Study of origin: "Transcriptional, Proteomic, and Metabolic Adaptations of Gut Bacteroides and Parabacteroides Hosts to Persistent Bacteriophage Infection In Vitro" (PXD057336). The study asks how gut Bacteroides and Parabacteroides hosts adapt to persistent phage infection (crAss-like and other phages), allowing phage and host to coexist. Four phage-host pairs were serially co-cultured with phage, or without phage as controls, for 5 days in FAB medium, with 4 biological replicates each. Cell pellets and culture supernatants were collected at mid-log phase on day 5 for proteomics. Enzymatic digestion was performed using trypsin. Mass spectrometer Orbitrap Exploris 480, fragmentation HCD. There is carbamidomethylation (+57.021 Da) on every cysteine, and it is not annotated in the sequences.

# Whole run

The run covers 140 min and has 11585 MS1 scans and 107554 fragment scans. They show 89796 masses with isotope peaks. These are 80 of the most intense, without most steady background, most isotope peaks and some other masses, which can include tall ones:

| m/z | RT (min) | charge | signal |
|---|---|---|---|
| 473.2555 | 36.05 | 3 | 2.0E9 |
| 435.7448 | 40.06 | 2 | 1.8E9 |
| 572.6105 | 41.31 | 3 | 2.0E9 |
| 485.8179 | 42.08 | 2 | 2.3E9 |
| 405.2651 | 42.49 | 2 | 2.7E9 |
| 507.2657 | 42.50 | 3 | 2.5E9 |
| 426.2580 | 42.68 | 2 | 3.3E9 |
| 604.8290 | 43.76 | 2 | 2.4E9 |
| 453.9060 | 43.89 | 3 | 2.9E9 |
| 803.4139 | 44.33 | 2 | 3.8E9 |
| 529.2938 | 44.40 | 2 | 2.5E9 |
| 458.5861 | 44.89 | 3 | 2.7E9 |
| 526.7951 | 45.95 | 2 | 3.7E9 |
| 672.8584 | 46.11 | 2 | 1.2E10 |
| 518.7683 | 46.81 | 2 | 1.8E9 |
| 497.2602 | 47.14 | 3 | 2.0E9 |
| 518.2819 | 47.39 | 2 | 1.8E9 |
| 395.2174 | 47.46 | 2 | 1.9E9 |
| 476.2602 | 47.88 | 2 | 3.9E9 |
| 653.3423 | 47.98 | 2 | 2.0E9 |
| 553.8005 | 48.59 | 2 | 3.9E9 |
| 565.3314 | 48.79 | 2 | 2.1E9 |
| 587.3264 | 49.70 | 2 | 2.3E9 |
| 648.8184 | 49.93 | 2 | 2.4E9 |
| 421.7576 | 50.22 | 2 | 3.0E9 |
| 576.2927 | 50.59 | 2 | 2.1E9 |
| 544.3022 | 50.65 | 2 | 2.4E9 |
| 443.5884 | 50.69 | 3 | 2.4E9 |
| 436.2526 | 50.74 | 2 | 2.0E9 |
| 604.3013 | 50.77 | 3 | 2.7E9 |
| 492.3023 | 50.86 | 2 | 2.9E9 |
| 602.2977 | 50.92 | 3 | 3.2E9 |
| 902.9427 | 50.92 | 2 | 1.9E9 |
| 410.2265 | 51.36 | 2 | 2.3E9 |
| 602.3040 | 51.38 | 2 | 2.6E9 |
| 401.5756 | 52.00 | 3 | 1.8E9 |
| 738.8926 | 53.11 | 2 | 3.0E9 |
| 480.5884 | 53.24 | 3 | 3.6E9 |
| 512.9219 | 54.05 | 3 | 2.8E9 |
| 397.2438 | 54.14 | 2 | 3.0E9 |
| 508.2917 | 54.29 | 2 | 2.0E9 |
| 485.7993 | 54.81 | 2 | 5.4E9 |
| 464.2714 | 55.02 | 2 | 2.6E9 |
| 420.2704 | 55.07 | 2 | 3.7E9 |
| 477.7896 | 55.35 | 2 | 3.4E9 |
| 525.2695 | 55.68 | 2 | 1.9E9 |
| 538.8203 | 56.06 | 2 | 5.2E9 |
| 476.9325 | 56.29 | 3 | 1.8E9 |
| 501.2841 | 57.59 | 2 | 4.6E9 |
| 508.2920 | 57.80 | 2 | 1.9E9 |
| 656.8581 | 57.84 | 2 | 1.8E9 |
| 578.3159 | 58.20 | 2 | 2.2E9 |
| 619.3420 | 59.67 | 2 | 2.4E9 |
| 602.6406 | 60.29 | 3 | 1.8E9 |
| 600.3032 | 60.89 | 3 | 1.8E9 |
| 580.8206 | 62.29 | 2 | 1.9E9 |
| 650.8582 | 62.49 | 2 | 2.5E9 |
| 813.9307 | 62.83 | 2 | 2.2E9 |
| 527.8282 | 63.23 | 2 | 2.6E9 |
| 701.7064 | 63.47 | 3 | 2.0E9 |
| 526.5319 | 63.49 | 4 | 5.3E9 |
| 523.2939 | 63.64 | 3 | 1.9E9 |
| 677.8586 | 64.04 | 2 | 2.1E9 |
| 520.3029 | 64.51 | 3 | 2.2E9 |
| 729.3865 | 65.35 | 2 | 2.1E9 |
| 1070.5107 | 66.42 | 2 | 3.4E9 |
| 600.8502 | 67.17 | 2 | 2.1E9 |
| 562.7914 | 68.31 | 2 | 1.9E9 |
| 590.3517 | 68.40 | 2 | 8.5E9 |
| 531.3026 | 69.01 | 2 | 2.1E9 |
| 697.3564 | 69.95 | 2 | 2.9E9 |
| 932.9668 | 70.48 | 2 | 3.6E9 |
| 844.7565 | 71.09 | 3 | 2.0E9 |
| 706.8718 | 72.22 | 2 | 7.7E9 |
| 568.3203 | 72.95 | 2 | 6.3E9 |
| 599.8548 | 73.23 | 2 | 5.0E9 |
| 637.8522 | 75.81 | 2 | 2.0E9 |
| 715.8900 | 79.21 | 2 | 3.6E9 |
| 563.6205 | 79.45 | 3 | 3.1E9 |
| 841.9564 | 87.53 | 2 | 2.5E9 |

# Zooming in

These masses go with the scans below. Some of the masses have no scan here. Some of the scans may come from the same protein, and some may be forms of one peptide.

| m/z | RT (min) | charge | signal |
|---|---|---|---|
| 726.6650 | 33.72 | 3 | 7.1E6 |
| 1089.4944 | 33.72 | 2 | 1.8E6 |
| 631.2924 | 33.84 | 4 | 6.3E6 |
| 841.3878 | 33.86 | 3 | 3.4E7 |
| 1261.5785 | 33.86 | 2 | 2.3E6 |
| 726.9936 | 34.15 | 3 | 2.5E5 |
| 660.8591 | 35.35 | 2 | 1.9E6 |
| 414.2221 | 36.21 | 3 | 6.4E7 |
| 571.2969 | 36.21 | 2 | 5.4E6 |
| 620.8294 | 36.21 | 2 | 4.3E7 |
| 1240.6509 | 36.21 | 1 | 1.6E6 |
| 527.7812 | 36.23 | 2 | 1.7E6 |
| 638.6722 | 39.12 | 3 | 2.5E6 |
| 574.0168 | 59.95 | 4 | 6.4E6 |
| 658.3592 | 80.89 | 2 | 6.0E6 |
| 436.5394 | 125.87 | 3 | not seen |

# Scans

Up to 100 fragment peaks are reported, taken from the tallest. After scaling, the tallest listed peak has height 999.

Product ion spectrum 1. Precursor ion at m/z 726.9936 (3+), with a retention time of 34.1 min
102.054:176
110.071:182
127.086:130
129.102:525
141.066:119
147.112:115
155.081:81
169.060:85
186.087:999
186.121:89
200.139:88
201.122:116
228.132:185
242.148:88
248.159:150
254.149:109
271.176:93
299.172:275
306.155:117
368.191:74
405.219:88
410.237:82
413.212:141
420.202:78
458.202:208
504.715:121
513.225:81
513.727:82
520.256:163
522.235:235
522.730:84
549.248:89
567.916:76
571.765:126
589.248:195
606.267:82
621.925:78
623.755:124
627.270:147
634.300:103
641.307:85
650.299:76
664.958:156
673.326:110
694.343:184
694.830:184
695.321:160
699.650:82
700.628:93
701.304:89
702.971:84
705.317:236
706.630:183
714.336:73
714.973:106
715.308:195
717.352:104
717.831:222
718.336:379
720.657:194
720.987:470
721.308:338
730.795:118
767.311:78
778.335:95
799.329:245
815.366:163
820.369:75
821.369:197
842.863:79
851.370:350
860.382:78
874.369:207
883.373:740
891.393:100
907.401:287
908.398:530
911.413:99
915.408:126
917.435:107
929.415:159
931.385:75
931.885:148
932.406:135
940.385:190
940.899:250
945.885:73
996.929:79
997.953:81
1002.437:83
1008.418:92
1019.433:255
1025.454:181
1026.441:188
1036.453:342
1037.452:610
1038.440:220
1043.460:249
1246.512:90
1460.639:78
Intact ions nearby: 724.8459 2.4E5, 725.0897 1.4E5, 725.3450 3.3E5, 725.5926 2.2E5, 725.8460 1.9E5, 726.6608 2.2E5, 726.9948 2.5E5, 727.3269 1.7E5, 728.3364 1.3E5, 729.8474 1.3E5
Fragment matches:
* 102.054 = a1
* 129.102 = y1-H2O
* 147.112 = y1
* 201.122 = a2
* 248.159 = y2
* 410.237 = b4-H2O
* 420.202 = y4
* 513.225 = b9-H2O++
* 513.727 = b9-NH3++
* 522.235 = b9++
* 571.765 = b10++
* 650.299 = y6
* 720.987 = precursor-H2O+++
* 721.308 = precursor-NH3+++
* 815.366 = b7
* 821.369 = y8
* 908.398 = y9
* 911.413 = b8-H2O
* 929.415 = b8
* 1008.418 = b19-NH3++
* 1019.433 = y10-H2O
* 1025.454 = y19++
* 1026.441 = b9-NH3
* 1037.452 = y10
* 1043.460 = b9
Peptide: EVKAEEENNVESGNETGN(deam)TK
P(correct): 0.95

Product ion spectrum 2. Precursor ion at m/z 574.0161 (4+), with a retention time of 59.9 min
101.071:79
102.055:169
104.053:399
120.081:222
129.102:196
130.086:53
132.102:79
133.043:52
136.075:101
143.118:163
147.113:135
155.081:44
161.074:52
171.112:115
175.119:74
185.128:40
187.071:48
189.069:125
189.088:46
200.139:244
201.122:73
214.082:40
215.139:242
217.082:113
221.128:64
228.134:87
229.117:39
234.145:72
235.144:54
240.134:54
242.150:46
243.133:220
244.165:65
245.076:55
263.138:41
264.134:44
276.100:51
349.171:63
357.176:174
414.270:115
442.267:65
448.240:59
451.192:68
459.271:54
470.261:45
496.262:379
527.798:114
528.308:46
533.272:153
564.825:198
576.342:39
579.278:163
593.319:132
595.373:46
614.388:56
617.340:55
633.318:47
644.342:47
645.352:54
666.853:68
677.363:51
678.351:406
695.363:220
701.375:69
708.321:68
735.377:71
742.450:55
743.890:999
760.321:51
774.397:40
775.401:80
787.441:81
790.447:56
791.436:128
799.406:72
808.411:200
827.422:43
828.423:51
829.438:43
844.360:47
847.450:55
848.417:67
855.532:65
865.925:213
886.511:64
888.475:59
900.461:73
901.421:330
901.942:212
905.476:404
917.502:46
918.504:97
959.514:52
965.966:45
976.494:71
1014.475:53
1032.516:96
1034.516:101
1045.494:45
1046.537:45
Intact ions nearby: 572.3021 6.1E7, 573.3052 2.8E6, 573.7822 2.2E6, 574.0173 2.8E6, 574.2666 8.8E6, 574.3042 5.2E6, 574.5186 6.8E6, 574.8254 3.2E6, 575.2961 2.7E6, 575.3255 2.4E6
Fragment matches:
* 102.055 = Imm-E
* 104.053 = Imm-M
* 120.081 = Imm-F
* 161.074 = a2
* 175.119 = y1
* 189.069 = b2
* 276.100 = b3
* 459.271 = y8++
* 496.262 = y13+++
* 527.798 = y9++
* 593.319 = y10++
* 666.853 = y11++
* 695.363 = y12++
* 735.377 = y13-NH3++
* 743.890 = y13++
* 799.406 = y14-H2O++
* 808.411 = y14++
* 865.925 = y15++
* 965.966 = y17++
Peptide: MGSSEADEPGFMHAARPVTFR
P(correct): 0.99
Further peaks fit a co-eluting peptide: LENIVMVDSK (2+, m/z 574.30): y1 147.113, y2 234.145, b2 243.133, y3 349.171, b3 357.176, y4 448.240, b4 470.261, y5 579.278, y6 678.351, y7 791.436, y8 905.476, y9 1034.516

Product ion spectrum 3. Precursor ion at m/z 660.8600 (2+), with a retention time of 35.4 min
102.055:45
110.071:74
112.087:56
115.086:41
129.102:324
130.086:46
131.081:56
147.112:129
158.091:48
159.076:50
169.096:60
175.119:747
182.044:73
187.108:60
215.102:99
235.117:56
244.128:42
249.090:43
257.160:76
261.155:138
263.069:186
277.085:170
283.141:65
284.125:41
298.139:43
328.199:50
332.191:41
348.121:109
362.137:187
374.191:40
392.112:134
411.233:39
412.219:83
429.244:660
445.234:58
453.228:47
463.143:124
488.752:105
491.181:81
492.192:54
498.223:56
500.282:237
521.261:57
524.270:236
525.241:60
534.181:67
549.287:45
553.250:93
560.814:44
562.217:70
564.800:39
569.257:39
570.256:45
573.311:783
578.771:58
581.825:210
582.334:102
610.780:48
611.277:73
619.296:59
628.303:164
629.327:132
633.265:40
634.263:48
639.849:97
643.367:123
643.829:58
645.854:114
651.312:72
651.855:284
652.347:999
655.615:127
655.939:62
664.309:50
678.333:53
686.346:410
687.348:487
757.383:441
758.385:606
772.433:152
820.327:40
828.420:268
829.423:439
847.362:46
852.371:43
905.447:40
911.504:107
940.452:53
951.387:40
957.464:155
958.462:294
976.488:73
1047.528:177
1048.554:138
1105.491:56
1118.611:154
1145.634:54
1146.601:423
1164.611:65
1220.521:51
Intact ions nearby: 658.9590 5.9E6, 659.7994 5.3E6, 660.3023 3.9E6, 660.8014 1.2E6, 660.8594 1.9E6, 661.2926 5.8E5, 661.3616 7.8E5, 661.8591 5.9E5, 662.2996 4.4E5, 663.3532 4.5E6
Fragment matches: -
Peptide: not identified
Several fragments fit a peptide of similar m/z: VDM(ox)EAAGEAPANK (2+, m/z 659.80): y1 147.112, b2 215.102, y2 261.155, y3 332.191, b3 362.137, y4 429.244, b4 491.181, y5 500.282, b5 562.217, y6 629.327, y7 686.346, y8 757.383, y9 828.420, y10 957.464

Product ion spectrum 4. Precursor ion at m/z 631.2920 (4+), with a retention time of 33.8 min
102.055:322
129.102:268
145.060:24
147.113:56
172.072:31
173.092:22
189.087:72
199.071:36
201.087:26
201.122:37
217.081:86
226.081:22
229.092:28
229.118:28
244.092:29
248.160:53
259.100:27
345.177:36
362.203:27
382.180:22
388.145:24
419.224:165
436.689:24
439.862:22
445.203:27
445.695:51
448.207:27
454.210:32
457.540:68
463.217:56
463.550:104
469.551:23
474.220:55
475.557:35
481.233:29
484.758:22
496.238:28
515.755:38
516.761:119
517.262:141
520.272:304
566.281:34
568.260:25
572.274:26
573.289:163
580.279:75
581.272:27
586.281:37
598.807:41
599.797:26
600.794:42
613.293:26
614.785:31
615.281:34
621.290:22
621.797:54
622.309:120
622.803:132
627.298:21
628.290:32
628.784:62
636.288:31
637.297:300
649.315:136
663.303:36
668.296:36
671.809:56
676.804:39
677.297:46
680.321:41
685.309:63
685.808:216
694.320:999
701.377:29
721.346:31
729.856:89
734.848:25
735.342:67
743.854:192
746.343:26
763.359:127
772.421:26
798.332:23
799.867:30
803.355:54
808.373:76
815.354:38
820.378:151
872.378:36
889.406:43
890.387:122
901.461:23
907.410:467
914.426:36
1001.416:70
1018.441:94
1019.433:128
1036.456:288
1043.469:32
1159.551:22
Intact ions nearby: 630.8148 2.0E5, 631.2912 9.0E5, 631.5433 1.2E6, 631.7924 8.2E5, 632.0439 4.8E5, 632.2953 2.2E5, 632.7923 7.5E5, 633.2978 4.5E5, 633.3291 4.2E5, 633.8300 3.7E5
Fragment matches:
* 102.055 = Imm-E
* 129.102 = y1-H2O
* 145.060 = SG internal
* 147.113 = y1
* 172.072 = GN internal
* 173.092 = b3++
* 189.087 = a2
* 199.071 = b2-H2O
* 201.087 = AE internal
* 201.122 = EV-CO internal
* 217.081 = b2
* 226.081 = EN-H2O internal
* 229.092 = NN internal
* 229.118 = EV internal
* 244.092 = EN internal
* 248.160 = y2
* 345.177 = b3
* 362.203 = y3
* 382.180 = y7++
* 388.145 = ESGN internal
* 419.224 = y4
* 445.203 = y9-H2O++
* 445.695 = y9-NH3++
* 454.210 = y9++
* 463.217 = b12+++
* 474.220 = b4
* 496.238 = b13+++
* 515.755 = b9++
* 520.272 = y5
* 568.260 = y11++
* 573.289 = b5
* 580.279 = b10++
* 628.290 = b11-H2O++
* 628.784 = b11-NH3++
* 637.297 = b11++
* 649.315 = y6
* 668.296 = b18+++
* 685.309 = b12-H2O++
* 685.808 = b12-NH3++
* 694.320 = b12++
* 701.377 = b6
* 734.848 = b13-H2O++
* 735.342 = b13-NH3++
* 743.854 = b13++
* 763.359 = y7
* 772.421 = b7
* 799.867 = b14-NH3++
* 803.355 = y8-NH3
* 808.373 = b14++
* 820.378 = y8
* 889.406 = y9-H2O
* 890.387 = y9-NH3
* 901.461 = b8
* 907.410 = y9
* 1018.441 = y10-H2O
* 1019.433 = y10-NH3
* 1036.456 = y10
* 1043.469 = b19-H2O++
* 1159.551 = b10
Peptide: SEKEVKAEEENNVESGNETGNTK
P(correct): 0.99

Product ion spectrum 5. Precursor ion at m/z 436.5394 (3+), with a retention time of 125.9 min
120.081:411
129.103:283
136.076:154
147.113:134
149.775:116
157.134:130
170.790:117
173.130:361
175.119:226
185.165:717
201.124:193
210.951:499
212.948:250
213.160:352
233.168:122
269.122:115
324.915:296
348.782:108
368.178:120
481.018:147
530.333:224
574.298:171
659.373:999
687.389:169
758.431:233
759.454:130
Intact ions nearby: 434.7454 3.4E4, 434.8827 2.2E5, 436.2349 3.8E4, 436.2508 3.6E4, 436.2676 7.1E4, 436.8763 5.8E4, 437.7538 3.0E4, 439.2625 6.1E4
Fragment matches: -
Peptide: unassigned

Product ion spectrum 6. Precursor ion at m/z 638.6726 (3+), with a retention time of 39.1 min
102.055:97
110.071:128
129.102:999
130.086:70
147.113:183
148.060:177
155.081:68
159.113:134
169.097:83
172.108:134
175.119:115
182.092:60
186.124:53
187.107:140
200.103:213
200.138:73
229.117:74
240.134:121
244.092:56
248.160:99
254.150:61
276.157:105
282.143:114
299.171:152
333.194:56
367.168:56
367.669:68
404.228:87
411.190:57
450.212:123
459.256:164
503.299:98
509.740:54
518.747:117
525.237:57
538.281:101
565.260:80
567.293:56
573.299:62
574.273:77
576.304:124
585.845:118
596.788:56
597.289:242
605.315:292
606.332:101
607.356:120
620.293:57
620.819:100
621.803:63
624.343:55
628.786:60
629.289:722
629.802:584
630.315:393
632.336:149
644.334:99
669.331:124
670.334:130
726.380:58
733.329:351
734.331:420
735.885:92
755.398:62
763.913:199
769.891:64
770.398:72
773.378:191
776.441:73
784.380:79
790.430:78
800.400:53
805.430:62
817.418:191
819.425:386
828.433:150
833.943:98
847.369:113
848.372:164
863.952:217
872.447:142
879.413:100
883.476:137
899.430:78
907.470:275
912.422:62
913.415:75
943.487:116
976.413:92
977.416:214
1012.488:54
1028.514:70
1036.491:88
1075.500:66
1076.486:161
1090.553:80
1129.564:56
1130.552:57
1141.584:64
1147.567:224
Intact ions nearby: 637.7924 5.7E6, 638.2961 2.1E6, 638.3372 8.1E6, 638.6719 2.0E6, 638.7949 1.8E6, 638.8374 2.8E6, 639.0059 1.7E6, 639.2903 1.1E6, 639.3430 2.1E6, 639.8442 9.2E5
Fragment matches:
* 102.055 = Imm-E
* 148.060 = y1
* 159.113 = a2
* 169.097 = b2-H2O
* 187.107 = b2
* 240.134 = b3-H2O
* 276.157 = y2
* 576.304 = y16+++
* 605.315 = y17+++
* 632.336 = precursor-H2O+++
* 670.334 = y6
* 726.380 = b14-H2O++
* 755.398 = b8-NH3
* 763.913 = y14++
* 819.425 = b16++
* 828.433 = y15++
* 863.952 = y16++
* 883.476 = b17++
* 907.470 = y17++
* 1141.584 = y10
Peptide: VSAEGTKVSVERPEPAKE picked at isotope +1
P(correct): 0.99

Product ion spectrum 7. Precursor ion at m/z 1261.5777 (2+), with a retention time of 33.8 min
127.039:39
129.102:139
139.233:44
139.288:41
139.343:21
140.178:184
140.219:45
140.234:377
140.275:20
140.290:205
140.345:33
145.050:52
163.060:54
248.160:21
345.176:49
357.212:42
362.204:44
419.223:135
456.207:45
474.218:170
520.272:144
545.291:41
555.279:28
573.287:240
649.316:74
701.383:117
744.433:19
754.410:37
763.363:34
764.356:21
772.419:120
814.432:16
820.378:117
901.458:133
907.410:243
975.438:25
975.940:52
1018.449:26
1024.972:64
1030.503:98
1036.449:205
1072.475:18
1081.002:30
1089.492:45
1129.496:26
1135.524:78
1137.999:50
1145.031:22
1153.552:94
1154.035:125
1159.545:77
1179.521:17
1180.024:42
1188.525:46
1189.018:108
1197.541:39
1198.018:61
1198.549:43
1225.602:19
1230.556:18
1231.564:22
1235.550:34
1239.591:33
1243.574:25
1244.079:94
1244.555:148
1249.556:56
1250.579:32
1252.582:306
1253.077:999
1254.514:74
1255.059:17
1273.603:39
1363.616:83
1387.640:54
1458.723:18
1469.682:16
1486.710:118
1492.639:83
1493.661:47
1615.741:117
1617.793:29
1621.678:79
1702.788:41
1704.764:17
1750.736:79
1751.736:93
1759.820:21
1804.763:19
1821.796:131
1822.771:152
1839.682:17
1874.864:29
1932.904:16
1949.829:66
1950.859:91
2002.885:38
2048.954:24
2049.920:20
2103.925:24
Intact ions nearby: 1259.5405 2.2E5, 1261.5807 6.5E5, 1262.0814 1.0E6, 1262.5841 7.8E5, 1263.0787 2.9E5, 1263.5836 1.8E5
The same neutral mass as scan 4, in a different charge state and at about the same time. Recurring here: scan 4's y3, y4, y5, y6, y7, y8, y9 and y10.
Fragment matches:
* 129.102 = y1-H2O
* 248.160 = y2
* 345.176 = b3
* 357.212 = KEV internal
* 362.204 = y3
* 419.223 = y4
* 456.207 = b4-H2O
* 474.218 = b4
* 520.272 = y5
* 545.291 = a5
* 555.279 = b5-H2O
* 573.287 = b5
* 649.316 = y6
* 701.383 = b6
* 754.410 = b7-H2O
* 763.363 = y7
* 772.419 = b7
* 820.378 = y8
* 901.458 = b8
* 907.410 = y9
* 975.438 = y18++
* 975.940 = y18++ 13C
* 1018.449 = y10-H2O
* 1024.972 = y19++
* 1030.503 = b9
* 1036.449 = y10
* 1072.475 = b20-NH3++
* 1089.492 = y20++
* 1129.496 = b21-NH3++
* 1135.524 = y11
* 1137.999 = b21++
* 1145.031 = y21-NH3++
* 1153.552 = y21++
* 1159.545 = b10
* 1179.521 = b22-H2O++
* 1180.024 = b22-NH3++
* 1188.525 = b22++
* 1189.018 = b22++ 13C
* 1231.564 = y12-H2O
* 1249.556 = y12
* 1252.582 = precursor-H2O++
* 1253.077 = precursor-NH3++
* 1273.603 = b11
* 1363.616 = y13
* 1387.640 = b12
* 1469.682 = b13-NH3
* 1486.710 = b13
* 1492.639 = y14
* 1615.741 = b14
* 1621.678 = y15
* 1702.788 = b15
* 1750.736 = y16
* 1751.736 = y16 13C
* 1804.763 = y17-NH3
* 2002.885 = b18
* 2048.954 = y19
* 2103.925 = b19
Peptide: SEKEVKAEEENNVESGNETGNTK
P(correct): 0.99

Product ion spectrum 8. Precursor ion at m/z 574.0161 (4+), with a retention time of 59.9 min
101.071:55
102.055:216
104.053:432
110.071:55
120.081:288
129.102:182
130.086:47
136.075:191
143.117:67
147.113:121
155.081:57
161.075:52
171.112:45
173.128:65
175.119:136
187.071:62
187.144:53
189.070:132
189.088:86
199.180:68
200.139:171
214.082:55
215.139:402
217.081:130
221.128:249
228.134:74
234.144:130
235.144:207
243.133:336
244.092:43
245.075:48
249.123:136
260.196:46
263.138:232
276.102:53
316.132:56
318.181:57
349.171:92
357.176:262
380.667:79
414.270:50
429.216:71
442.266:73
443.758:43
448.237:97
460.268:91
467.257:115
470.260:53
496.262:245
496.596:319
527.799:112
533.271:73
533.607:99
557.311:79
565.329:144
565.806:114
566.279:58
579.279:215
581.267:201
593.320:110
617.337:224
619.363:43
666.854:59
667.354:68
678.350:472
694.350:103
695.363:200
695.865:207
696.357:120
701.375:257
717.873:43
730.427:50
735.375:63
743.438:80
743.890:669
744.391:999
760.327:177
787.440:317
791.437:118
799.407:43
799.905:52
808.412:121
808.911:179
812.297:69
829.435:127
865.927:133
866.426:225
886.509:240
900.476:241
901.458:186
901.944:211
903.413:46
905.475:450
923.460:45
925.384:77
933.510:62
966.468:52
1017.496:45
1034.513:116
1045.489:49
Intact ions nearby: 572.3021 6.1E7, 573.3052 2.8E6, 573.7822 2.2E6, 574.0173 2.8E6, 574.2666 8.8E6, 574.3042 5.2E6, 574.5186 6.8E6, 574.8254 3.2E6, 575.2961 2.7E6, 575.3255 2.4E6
The same precursor as scan 2 and at about the same time. Recurring here: scan 2's y9++, y10++, y11++, y12++, y13++, y13+++, y14++ and y15++.
Fragment matches:
* 102.055 = Imm-E
* 104.053 = Imm-M
* 110.071 = Imm-H
* 120.081 = Imm-F
* 161.075 = a2
* 175.119 = y1
* 189.070 = b2
* 276.102 = b3
* 496.262 = y13+++
* 496.596 = y13+++ 13C
* 527.799 = y9++
* 593.320 = y10++
* 619.363 = y5
* 666.854 = y11++
* 667.354 = y11++ 13C
* 695.363 = y12++
* 695.865 = y12++ 13C
* 735.375 = y13-NH3++
* 743.890 = y13++
* 744.391 = y13++ 13C
* 799.407 = y14-H2O++
* 799.905 = y14-NH3++
* 808.412 = y14++
* 808.911 = y14++ 13C
* 865.927 = y15++
* 866.426 = y15++ 13C
Peptide: MGSSEADEPGFMHAARPVTFR
P(correct): 0.99
Further peaks fit a co-eluting peptide: LENIVMVDSK (2+, m/z 574.30): y1 147.113, y2 234.144, b2 243.133, y3 349.171, b3 357.176, y4 448.237, b4 470.260, y5 579.279, y6 678.350, y7 791.437, y8 905.475, y9 1034.513

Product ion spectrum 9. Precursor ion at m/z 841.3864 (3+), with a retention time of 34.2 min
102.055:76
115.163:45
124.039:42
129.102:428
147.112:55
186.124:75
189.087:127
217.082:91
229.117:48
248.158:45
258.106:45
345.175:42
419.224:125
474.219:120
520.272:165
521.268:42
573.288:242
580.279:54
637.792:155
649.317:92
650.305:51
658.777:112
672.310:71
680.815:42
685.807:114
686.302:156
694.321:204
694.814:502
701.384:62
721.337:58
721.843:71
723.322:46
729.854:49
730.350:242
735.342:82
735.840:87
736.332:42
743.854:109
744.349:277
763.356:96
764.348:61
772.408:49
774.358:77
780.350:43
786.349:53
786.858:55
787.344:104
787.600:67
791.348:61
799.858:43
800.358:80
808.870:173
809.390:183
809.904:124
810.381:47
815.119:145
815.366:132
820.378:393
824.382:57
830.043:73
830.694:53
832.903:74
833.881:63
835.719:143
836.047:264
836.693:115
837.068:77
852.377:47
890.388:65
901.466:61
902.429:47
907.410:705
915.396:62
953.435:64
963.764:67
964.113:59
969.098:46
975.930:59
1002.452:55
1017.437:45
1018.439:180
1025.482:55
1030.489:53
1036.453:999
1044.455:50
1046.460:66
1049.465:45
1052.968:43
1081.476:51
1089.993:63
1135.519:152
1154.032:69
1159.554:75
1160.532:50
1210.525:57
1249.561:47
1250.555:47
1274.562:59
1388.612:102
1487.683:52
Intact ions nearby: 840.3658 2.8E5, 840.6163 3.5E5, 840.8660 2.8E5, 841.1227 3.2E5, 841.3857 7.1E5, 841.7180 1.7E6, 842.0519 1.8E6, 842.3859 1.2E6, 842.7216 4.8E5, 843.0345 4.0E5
The same neutral mass as scan 4, in a different charge state and at about the same time. Shared peaks include scan 4's y2, y4, y5, y6, y7, y8, y9 and y10.
Fragment matches:
* 102.055 = Imm-E
* 129.102 = y1-H2O
* 147.112 = y1
* 189.087 = a2
* 217.082 = b2
* 229.117 = EV internal
* 248.158 = y2
* 345.175 = b3
* 419.224 = y4
* 474.219 = b4
* 520.272 = y5
* 573.288 = b5
* 580.279 = b10++
* 649.317 = y6
* 685.807 = b12-NH3++
* 686.302 = b12-NH3++ 13C
* 694.321 = b12++
* 701.384 = b6
* 735.342 = b13-NH3++
* 735.840 = b13-NH3++ 13C
* 743.854 = b13++
* 763.356 = y7
* 799.858 = b14-NH3++
* 800.358 = b14-NH3++ 13C
* 820.378 = y8
* 835.719 = precursor-NH3+++
* 836.047 = precursor-NH3+++ 13C
* 890.388 = y9-NH3
* 901.466 = b8
* 907.410 = y9
* 1018.439 = y10-H2O
* 1036.453 = y10
* 1135.519 = y11
* 1159.554 = b10
* 1249.561 = y12
* 1250.555 = y12 13C
Peptide: SEKEVKAEEENNVESGNETGNTK
P(correct): 0.99

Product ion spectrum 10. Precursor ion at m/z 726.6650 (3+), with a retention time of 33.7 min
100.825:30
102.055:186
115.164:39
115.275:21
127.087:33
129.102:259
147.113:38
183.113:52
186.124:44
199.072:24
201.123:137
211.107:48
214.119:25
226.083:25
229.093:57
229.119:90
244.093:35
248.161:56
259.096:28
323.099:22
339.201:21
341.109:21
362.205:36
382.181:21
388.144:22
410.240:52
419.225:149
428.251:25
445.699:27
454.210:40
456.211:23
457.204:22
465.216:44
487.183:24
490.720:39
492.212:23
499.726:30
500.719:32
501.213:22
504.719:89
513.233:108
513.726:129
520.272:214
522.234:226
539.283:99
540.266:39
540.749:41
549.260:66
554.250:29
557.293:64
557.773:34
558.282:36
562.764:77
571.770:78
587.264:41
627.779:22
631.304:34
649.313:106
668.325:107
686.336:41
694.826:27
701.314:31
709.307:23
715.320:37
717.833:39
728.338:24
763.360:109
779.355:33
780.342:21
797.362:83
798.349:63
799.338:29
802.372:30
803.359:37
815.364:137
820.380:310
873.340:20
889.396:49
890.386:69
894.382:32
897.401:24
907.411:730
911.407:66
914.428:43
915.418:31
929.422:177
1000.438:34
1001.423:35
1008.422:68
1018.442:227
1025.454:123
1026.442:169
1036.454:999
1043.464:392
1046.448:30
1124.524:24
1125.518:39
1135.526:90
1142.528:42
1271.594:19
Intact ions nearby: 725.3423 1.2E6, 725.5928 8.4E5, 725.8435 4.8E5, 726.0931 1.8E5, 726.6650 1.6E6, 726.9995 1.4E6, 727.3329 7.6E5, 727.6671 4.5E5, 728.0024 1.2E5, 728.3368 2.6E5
Against scan 1, the neutral mass is about 0.99 Da lighter. The peaks in common include that scan's b8, b9, b9++, b10++, y1 and y2. Moved by the same mass: scan 1's y4 to 419.225, y6 to 649.313, y8 to 820.380, y9 to 907.411, y10 to 1036.454.
Fragment matches:
* 102.055 = a1
* 129.102 = y1-H2O
* 147.113 = y1
* 186.124 = NV-CO internal
* 201.123 = a2
* 211.107 = b2-H2O
* 214.119 = NV internal
* 226.083 = EN-H2O internal
* 229.093 = NN internal
* 229.119 = b2
* 244.093 = EN internal
* 248.161 = y2
* 339.201 = b3-H2O
* 362.205 = y3
* 382.181 = y7++
* 388.144 = ESGN internal
* 410.240 = b4-H2O
* 419.225 = y4
* 428.251 = b4
* 445.699 = y9-NH3++
* 454.210 = y9++
* 456.211 = b8-H2O++
* 457.204 = ENNV internal
* 465.216 = b8++
* 513.233 = b9-H2O++
* 513.726 = b9-NH3++
* 520.272 = y5
* 522.234 = b9++
* 539.283 = b5-H2O
* 540.266 = b5-NH3
* 557.293 = b5
* 562.764 = b10-H2O++
* 571.770 = b10++
* 627.779 = b11-NH3++
* 631.304 = y6-H2O
* 649.313 = y6
* 668.325 = b6-H2O
* 686.336 = b6
* 763.360 = y7
* 797.362 = b7-H2O
* 798.349 = b7-NH3
* 802.372 = y8-H2O
* 803.359 = y8-NH3
* 820.380 = y8
* 889.396 = y9-H2O
* 890.386 = y9-NH3
* 907.411 = y9
* 929.422 = b8
* 1018.442 = y10-H2O
* 1025.454 = b9-H2O
* 1026.442 = b9-NH3
* 1036.454 = y10
* 1043.464 = b9
* 1124.524 = b10-H2O
* 1125.518 = b10-NH3
* 1135.526 = y11
* 1142.528 = b10
Peptide: EVKAEEENNVESGNETGNTK
P(correct): 0.99

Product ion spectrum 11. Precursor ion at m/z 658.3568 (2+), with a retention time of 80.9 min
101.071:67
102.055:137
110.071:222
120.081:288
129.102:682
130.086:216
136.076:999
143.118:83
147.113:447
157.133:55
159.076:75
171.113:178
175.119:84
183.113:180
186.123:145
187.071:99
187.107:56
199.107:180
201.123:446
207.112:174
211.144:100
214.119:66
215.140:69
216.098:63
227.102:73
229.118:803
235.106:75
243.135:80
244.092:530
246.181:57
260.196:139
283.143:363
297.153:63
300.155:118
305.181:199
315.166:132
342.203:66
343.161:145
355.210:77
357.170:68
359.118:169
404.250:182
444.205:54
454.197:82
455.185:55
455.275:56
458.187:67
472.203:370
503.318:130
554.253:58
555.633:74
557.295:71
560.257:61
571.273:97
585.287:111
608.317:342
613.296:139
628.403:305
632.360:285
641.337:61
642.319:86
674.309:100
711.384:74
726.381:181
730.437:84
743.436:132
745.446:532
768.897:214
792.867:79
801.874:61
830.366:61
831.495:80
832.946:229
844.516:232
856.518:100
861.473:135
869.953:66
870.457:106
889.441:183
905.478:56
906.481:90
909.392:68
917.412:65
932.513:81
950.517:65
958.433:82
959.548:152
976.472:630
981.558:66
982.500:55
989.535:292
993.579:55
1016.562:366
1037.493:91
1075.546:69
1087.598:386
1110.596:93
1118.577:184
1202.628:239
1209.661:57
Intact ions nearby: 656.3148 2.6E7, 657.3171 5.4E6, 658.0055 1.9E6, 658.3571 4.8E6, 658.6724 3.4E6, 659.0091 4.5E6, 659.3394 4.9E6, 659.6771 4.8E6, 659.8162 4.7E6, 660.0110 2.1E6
Fragment matches:
* 102.055 = Imm-E
* 129.102 = y1-H2O
* 130.086 = y1-NH3
* 147.113 = y1
* 201.123 = a2
* 229.118 = b2
* 244.092 = DAG internal
* 300.155 = b3
* 305.181 = y3
* 342.203 = VIE internal
* 343.161 = AGDV internal
* 359.118 = DAGD internal
* 404.250 = y4
* 444.205 = a5
* 454.197 = b5-H2O
* 472.203 = b5
* 503.318 = y5
* 571.273 = b6
* 632.360 = y6
* 745.446 = y7
* 844.516 = y8
* 959.548 = y9
* 1016.562 = y10
* 1087.598 = y11
* 1202.628 = y12
Peptide: LDAGDVIEVVGTK
P(correct): 0.99
Further peaks fit a co-eluting peptide: TPEGAMLEELVK (2+, m/z 658.84): b2 199.107, y2 246.181, y6 730.437, y7 861.473, y8 932.513, y9 989.535, y10 1118.577

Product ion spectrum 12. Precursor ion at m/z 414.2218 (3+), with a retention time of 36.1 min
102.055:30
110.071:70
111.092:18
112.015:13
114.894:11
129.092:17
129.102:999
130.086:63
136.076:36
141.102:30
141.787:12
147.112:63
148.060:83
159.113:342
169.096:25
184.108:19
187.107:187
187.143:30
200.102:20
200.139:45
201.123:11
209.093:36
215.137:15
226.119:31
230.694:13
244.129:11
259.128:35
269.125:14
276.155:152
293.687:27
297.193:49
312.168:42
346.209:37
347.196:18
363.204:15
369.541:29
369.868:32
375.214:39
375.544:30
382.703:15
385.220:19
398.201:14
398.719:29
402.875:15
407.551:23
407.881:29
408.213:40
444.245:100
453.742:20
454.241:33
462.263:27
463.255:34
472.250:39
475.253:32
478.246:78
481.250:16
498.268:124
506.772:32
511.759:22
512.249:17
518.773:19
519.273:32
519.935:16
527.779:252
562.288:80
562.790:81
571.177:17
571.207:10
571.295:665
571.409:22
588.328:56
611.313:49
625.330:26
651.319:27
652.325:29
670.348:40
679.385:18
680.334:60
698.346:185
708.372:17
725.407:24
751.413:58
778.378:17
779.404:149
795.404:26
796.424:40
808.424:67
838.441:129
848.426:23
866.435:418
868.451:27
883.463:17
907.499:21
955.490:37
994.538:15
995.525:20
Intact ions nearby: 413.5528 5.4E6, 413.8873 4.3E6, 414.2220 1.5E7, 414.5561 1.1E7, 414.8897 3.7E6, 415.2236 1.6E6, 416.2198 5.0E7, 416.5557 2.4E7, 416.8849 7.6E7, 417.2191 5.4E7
Fragment matches:
* 102.055 = Imm-E
* 148.060 = y1
* 159.113 = a2
* 169.096 = b2-H2O
* 187.107 = b2
* 259.128 = y2-NH3
* 276.155 = y2
* 297.193 = PAK internal
* 347.196 = y3
* 385.220 = VER internal
* 408.213 = precursor-H2O+++
* 444.245 = y4
* 472.250 = SVER internal
* 478.246 = y8++
* 512.249 = ERPE internal
* 518.773 = y9-H2O++
* 519.273 = y9-NH3++
* 527.779 = y9++
* 562.288 = y10-H2O++
* 562.790 = y10-NH3++
* 571.295 = y10++
* 652.325 = y6-H2O
* 670.348 = y6
* 779.404 = b7-H2O
* 808.424 = y7-H2O
* 955.490 = y8
Peptide: VSVERPEPAKE
P(correct): 0.99
Further peaks fit a co-eluting peptide: DKAQAHIEAGAK (3+, m/z 413.55): y1 147.112, b2 244.129, y4 346.209, y5 475.253, b6 651.319, y10 995.525

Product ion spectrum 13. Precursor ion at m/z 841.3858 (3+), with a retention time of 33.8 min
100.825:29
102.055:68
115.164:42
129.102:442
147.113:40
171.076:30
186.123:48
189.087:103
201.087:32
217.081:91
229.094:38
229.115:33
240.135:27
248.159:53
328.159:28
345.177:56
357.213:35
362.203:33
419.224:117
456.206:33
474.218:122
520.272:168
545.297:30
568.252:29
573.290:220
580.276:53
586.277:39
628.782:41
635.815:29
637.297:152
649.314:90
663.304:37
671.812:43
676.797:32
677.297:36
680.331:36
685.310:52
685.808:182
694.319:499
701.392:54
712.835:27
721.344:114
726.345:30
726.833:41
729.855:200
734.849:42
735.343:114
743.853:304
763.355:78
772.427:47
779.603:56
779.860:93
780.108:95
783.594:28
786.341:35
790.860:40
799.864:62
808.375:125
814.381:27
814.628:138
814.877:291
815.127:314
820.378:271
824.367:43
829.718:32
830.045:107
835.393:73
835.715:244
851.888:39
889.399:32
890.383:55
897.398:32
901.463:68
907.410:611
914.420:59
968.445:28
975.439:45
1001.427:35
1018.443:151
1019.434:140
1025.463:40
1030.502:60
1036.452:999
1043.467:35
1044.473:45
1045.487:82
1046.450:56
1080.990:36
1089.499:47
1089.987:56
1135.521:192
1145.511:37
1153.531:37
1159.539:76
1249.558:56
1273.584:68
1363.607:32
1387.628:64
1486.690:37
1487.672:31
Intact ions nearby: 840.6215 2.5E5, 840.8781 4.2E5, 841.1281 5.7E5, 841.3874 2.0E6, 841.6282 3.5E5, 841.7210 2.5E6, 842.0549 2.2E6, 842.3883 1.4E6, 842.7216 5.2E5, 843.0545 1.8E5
The same precursor as scan 9 and at about the same time. The peaks in common include scan 9's y5, y6, y7, y8, y9, y10, y11 and y12.
Fragment matches:
* 102.055 = Imm-E
* 129.102 = y1-H2O
* 147.113 = y1
* 189.087 = a2
* 201.087 = AE internal
* 217.081 = b2
* 229.094 = NN internal
* 248.159 = y2
* 328.159 = NNV internal
* 345.177 = b3
* 357.213 = KEV internal
* 362.203 = y3
* 419.224 = y4
* 456.206 = b4-H2O
* 474.218 = b4
* 520.272 = y5
* 573.290 = b5
* 580.276 = b10++
* 628.782 = b11-NH3++
* 637.297 = b11++
* 649.314 = y6
* 685.310 = b12-H2O++
* 685.808 = b12-NH3++
* 694.319 = b12++
* 734.849 = b13-H2O++
* 735.343 = b13-NH3++
* 743.853 = b13++
* 763.355 = y7
* 772.427 = b7
* 799.864 = b14-NH3++
* 808.375 = b14++
* 820.378 = y8
* 835.715 = precursor-NH3+++
* 851.888 = b15++
* 889.399 = y9-H2O
* 890.383 = y9-NH3
* 901.463 = b8
* 907.410 = y9
* 975.439 = y18++
* 1018.443 = y10-H2O
* 1019.434 = y10-NH3
* 1030.502 = b9
* 1036.452 = y10
* 1043.467 = b19-H2O++
* 1089.499 = y20++
* 1135.521 = y11
* 1153.531 = y21++
* 1159.539 = b10
* 1249.558 = y12
* 1273.584 = b11
* 1363.607 = y13
* 1387.628 = b12
* 1486.690 = b13
Peptide: SEKEVKAEEENNVESGNETGNTK
P(correct): 0.99

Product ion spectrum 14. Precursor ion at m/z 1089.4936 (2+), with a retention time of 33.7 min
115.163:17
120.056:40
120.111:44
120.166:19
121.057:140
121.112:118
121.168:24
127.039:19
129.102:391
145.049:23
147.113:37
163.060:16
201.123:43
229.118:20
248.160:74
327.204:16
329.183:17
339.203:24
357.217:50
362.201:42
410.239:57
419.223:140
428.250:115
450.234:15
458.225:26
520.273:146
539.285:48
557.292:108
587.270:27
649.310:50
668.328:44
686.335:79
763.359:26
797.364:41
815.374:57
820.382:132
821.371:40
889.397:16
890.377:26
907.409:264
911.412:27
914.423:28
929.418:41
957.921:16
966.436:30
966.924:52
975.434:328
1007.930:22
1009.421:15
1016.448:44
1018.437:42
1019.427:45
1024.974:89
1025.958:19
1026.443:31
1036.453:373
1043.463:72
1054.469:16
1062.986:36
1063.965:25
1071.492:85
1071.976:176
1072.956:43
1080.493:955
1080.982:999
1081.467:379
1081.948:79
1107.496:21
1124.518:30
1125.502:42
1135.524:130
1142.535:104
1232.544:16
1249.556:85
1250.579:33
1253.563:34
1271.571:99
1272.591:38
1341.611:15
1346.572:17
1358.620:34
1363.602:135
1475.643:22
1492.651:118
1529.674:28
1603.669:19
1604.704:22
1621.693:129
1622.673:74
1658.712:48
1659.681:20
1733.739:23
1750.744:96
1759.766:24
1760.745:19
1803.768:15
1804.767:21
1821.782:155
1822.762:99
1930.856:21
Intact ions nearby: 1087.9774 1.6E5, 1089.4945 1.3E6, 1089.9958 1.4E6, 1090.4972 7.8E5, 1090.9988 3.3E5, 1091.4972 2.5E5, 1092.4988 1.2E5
Same neutral mass as scan 10, in a different charge state and at about the same time. Shared peaks include scan 10's y4, y5, y6, y7, y8, y9, y10 and y11.
Fragment matches:
* 129.102 = y1-H2O
* 147.113 = y1
* 201.123 = a2
* 229.118 = b2
* 248.160 = y2
* 329.183 = KAE internal
* 339.203 = b3-H2O
* 357.217 = b3
* 362.201 = y3
* 410.239 = b4-H2O
* 419.223 = y4
* 428.250 = b4
* 458.225 = KAEE internal
* 520.273 = y5
* 539.285 = b5-H2O
* 557.292 = b5
* 649.310 = y6
* 668.328 = b6-H2O
* 686.335 = b6
* 763.359 = y7
* 797.364 = b7-H2O
* 815.374 = b7
* 820.382 = y8
* 889.397 = y9-H2O
* 890.377 = y9-NH3
* 907.409 = y9
* 911.412 = b8-H2O
* 929.418 = b8
* 966.436 = y18-H2O++
* 966.924 = y18-NH3++
* 975.434 = y18++
* 1007.930 = b19-NH3++
* 1016.448 = b19++
* 1018.437 = y10-H2O
* 1019.427 = y10-NH3
* 1024.974 = y19++
* 1026.443 = b9-NH3
* 1036.453 = y10
* 1043.463 = b9
* 1080.493 = precursor-H2O++
* 1080.982 = precursor-NH3++
* 1124.518 = b10-H2O
* 1125.502 = b10-NH3
* 1135.524 = y11
* 1142.535 = b10
* 1232.544 = y12-NH3
* 1249.556 = y12
* 1253.563 = b11-H2O
* 1271.571 = b11
* 1346.572 = y13-NH3
* 1358.620 = b12
* 1363.602 = y13
* 1475.643 = y14-NH3
* 1492.651 = y14
* 1529.674 = b14
* 1603.669 = y15-H2O
* 1621.693 = y15
* 1658.712 = b15
* 1750.744 = y16
* 1759.766 = b16
* 1803.768 = y17-H2O
* 1804.767 = y17-NH3
* 1821.782 = y17
Peptide: EVKAEEENNVESGNETGNTK
P(correct): 0.99

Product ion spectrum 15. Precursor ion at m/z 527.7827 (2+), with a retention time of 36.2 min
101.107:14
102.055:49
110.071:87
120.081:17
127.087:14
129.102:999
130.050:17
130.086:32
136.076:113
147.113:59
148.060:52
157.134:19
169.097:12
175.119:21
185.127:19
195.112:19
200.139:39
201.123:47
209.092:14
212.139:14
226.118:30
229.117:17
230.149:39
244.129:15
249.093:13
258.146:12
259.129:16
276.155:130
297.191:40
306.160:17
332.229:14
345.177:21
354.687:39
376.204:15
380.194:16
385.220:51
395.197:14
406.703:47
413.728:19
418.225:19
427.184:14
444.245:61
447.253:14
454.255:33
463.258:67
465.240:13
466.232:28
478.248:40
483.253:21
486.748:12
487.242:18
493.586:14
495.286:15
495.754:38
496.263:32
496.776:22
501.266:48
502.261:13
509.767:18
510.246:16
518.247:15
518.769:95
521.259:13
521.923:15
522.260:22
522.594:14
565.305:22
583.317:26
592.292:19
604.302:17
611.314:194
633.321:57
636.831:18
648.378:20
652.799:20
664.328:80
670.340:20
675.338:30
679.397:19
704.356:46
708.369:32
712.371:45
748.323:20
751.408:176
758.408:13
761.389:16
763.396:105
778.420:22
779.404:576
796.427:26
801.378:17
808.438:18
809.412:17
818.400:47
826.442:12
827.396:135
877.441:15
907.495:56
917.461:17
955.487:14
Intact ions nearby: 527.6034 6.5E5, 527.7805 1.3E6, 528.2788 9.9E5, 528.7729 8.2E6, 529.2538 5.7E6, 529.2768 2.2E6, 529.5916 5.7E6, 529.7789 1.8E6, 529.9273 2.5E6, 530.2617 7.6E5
Relative to scan 12, the neutral mass is about 186.09 Da lighter. The two peak together, so the shorter may have broken off the longer in the ion source. Shared peaks include that scan's y1, y2, y4, y6, y8 and y8++.
Fragment matches:
* 101.107 = Imm-K
* 102.055 = Imm-E
* 130.050 = y1-H2O
* 148.060 = y1
* 201.123 = a2
* 229.117 = b2
* 258.146 = y2-H2O
* 259.129 = y2-NH3
* 276.155 = y2
* 297.191 = PAK internal
* 306.160 = b5++
* 354.687 = b6++
* 385.220 = b3
* 413.728 = y7++
* 444.245 = y4
* 454.255 = b8++
* 478.248 = y8++
* 518.769 = precursor-H2O++
* 583.317 = a5
* 611.314 = b5
* 670.340 = y6
* 708.369 = b6
* 751.408 = a7
* 761.389 = b7-H2O
* 779.404 = b7
* 808.438 = y7-H2O
* 809.412 = y7-NH3
* 826.442 = y7
* 907.495 = b8
* 955.487 = y8
Peptide: VERPEPAKE
P(correct): 0.99

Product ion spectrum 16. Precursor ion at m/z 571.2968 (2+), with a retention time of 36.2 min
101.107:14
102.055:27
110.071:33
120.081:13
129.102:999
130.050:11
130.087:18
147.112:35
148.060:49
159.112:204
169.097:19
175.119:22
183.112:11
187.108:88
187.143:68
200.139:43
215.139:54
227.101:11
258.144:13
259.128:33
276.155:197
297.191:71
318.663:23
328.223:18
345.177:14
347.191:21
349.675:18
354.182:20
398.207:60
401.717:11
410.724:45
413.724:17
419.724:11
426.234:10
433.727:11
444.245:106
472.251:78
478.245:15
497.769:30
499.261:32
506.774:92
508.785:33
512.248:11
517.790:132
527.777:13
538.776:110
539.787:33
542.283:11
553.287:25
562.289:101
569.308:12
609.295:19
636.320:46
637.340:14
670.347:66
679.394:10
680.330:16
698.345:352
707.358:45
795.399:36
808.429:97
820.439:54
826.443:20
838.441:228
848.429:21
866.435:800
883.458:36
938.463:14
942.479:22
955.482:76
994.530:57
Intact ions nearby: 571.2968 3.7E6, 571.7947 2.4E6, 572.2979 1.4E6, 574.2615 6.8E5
Against scan 15, this peptide measures about 87.03 Da heavier. The two peak together, so the shorter may have broken off the longer in the ion source. The peaks in common include that scan's y1, y2, y4, y7, y7++, y8 and y8++. Shifted by that mass, divided by the ion's charge: that scan's b3 to 472.251 (b4 here), b5 to 698.345 (b6 here), b5++ to 349.675 (b6++ here), b6 to 795.399 (b7 here), b6++ to 398.207 (b7++ here).
Fragment matches:
* 101.107 = Imm-K
* 102.055 = Imm-E
* 130.050 = y1-H2O
* 148.060 = y1
* 159.112 = a2
* 169.097 = b2-H2O
* 187.108 = b2
* 200.139 = AK internal
* 227.101 = PE internal
* 258.144 = y2-H2O
* 259.128 = y2-NH3
* 276.155 = y2
* 297.191 = PAK internal
* 347.191 = y3
* 349.675 = b6++
* 398.207 = b7++
* 413.724 = y7++
* 426.234 = y4-H2O
* 444.245 = y4
* 472.251 = b4
* 478.245 = y8++
* 497.769 = b9++
* 512.248 = ERPE internal
* 527.777 = y9++
* 562.289 = precursor-H2O++
* 569.308 = b5
* 670.347 = a6
* 680.330 = b6-H2O
* 698.345 = b6
* 795.399 = b7
* 808.429 = y7-H2O
* 826.443 = y7
* 838.441 = a8
* 848.429 = b8-H2O
* 866.435 = b8
* 938.463 = y8-NH3
* 955.482 = y8
* 994.530 = b9
Peptide: SVERPEPAKE
P(correct): 0.99

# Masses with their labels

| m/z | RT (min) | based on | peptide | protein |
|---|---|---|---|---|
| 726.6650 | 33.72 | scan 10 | EVKAEEENNVESGNETGNTK | ftsH |
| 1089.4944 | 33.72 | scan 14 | EVKAEEENNVESGNETGNTK | ftsH |
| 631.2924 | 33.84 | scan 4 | SEKEVKAEEENNVESGNETGNTK | ftsH |
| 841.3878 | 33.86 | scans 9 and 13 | SEKEVKAEEENNVESGNETGNTK | ftsH |
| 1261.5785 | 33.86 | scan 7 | SEKEVKAEEENNVESGNETGNTK | ftsH |
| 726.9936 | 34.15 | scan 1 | EVKAEEENNVESGNETGN(deam)TK | ftsH |
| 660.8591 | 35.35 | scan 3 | unlabelled | - |
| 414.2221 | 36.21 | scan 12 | VSVERPEPAKE | ftsH |
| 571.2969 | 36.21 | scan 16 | SVERPEPAKE | ftsH |
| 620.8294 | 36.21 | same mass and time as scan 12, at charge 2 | VSVERPEPAKE | ftsH |
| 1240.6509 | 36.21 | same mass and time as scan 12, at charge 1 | VSVERPEPAKE | ftsH |
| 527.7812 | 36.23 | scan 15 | VERPEPAKE | ftsH |
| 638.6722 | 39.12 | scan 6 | VSAEGTKVSVERPEPAKE picked at isotope +1 | ftsH |
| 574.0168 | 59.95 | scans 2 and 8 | MGSSEADEPGFMHAARPVTFR | aspT |
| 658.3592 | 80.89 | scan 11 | LDAGDVIEVVGTK | aspT |
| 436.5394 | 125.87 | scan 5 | unlabelled | - |

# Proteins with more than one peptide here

- Scans 1, 4, 6, 7, 9, 10, 12, 13, 14, 15 and 16: 6 peptides of ATP-dependent zinc metalloprotease FtsH (ftsH, A0A3E4KSY1, Bacteroides intestinalis). These scans cover residues 659-699 of its 699 residues.
- Scans 2, 8 and 11: 2 peptides of Aspartate-alanine antiporter (aspT, A0A3E4I627, Bacteroides intestinalis). These scans cover residues 202-222 and 356-368 of its 564 residues.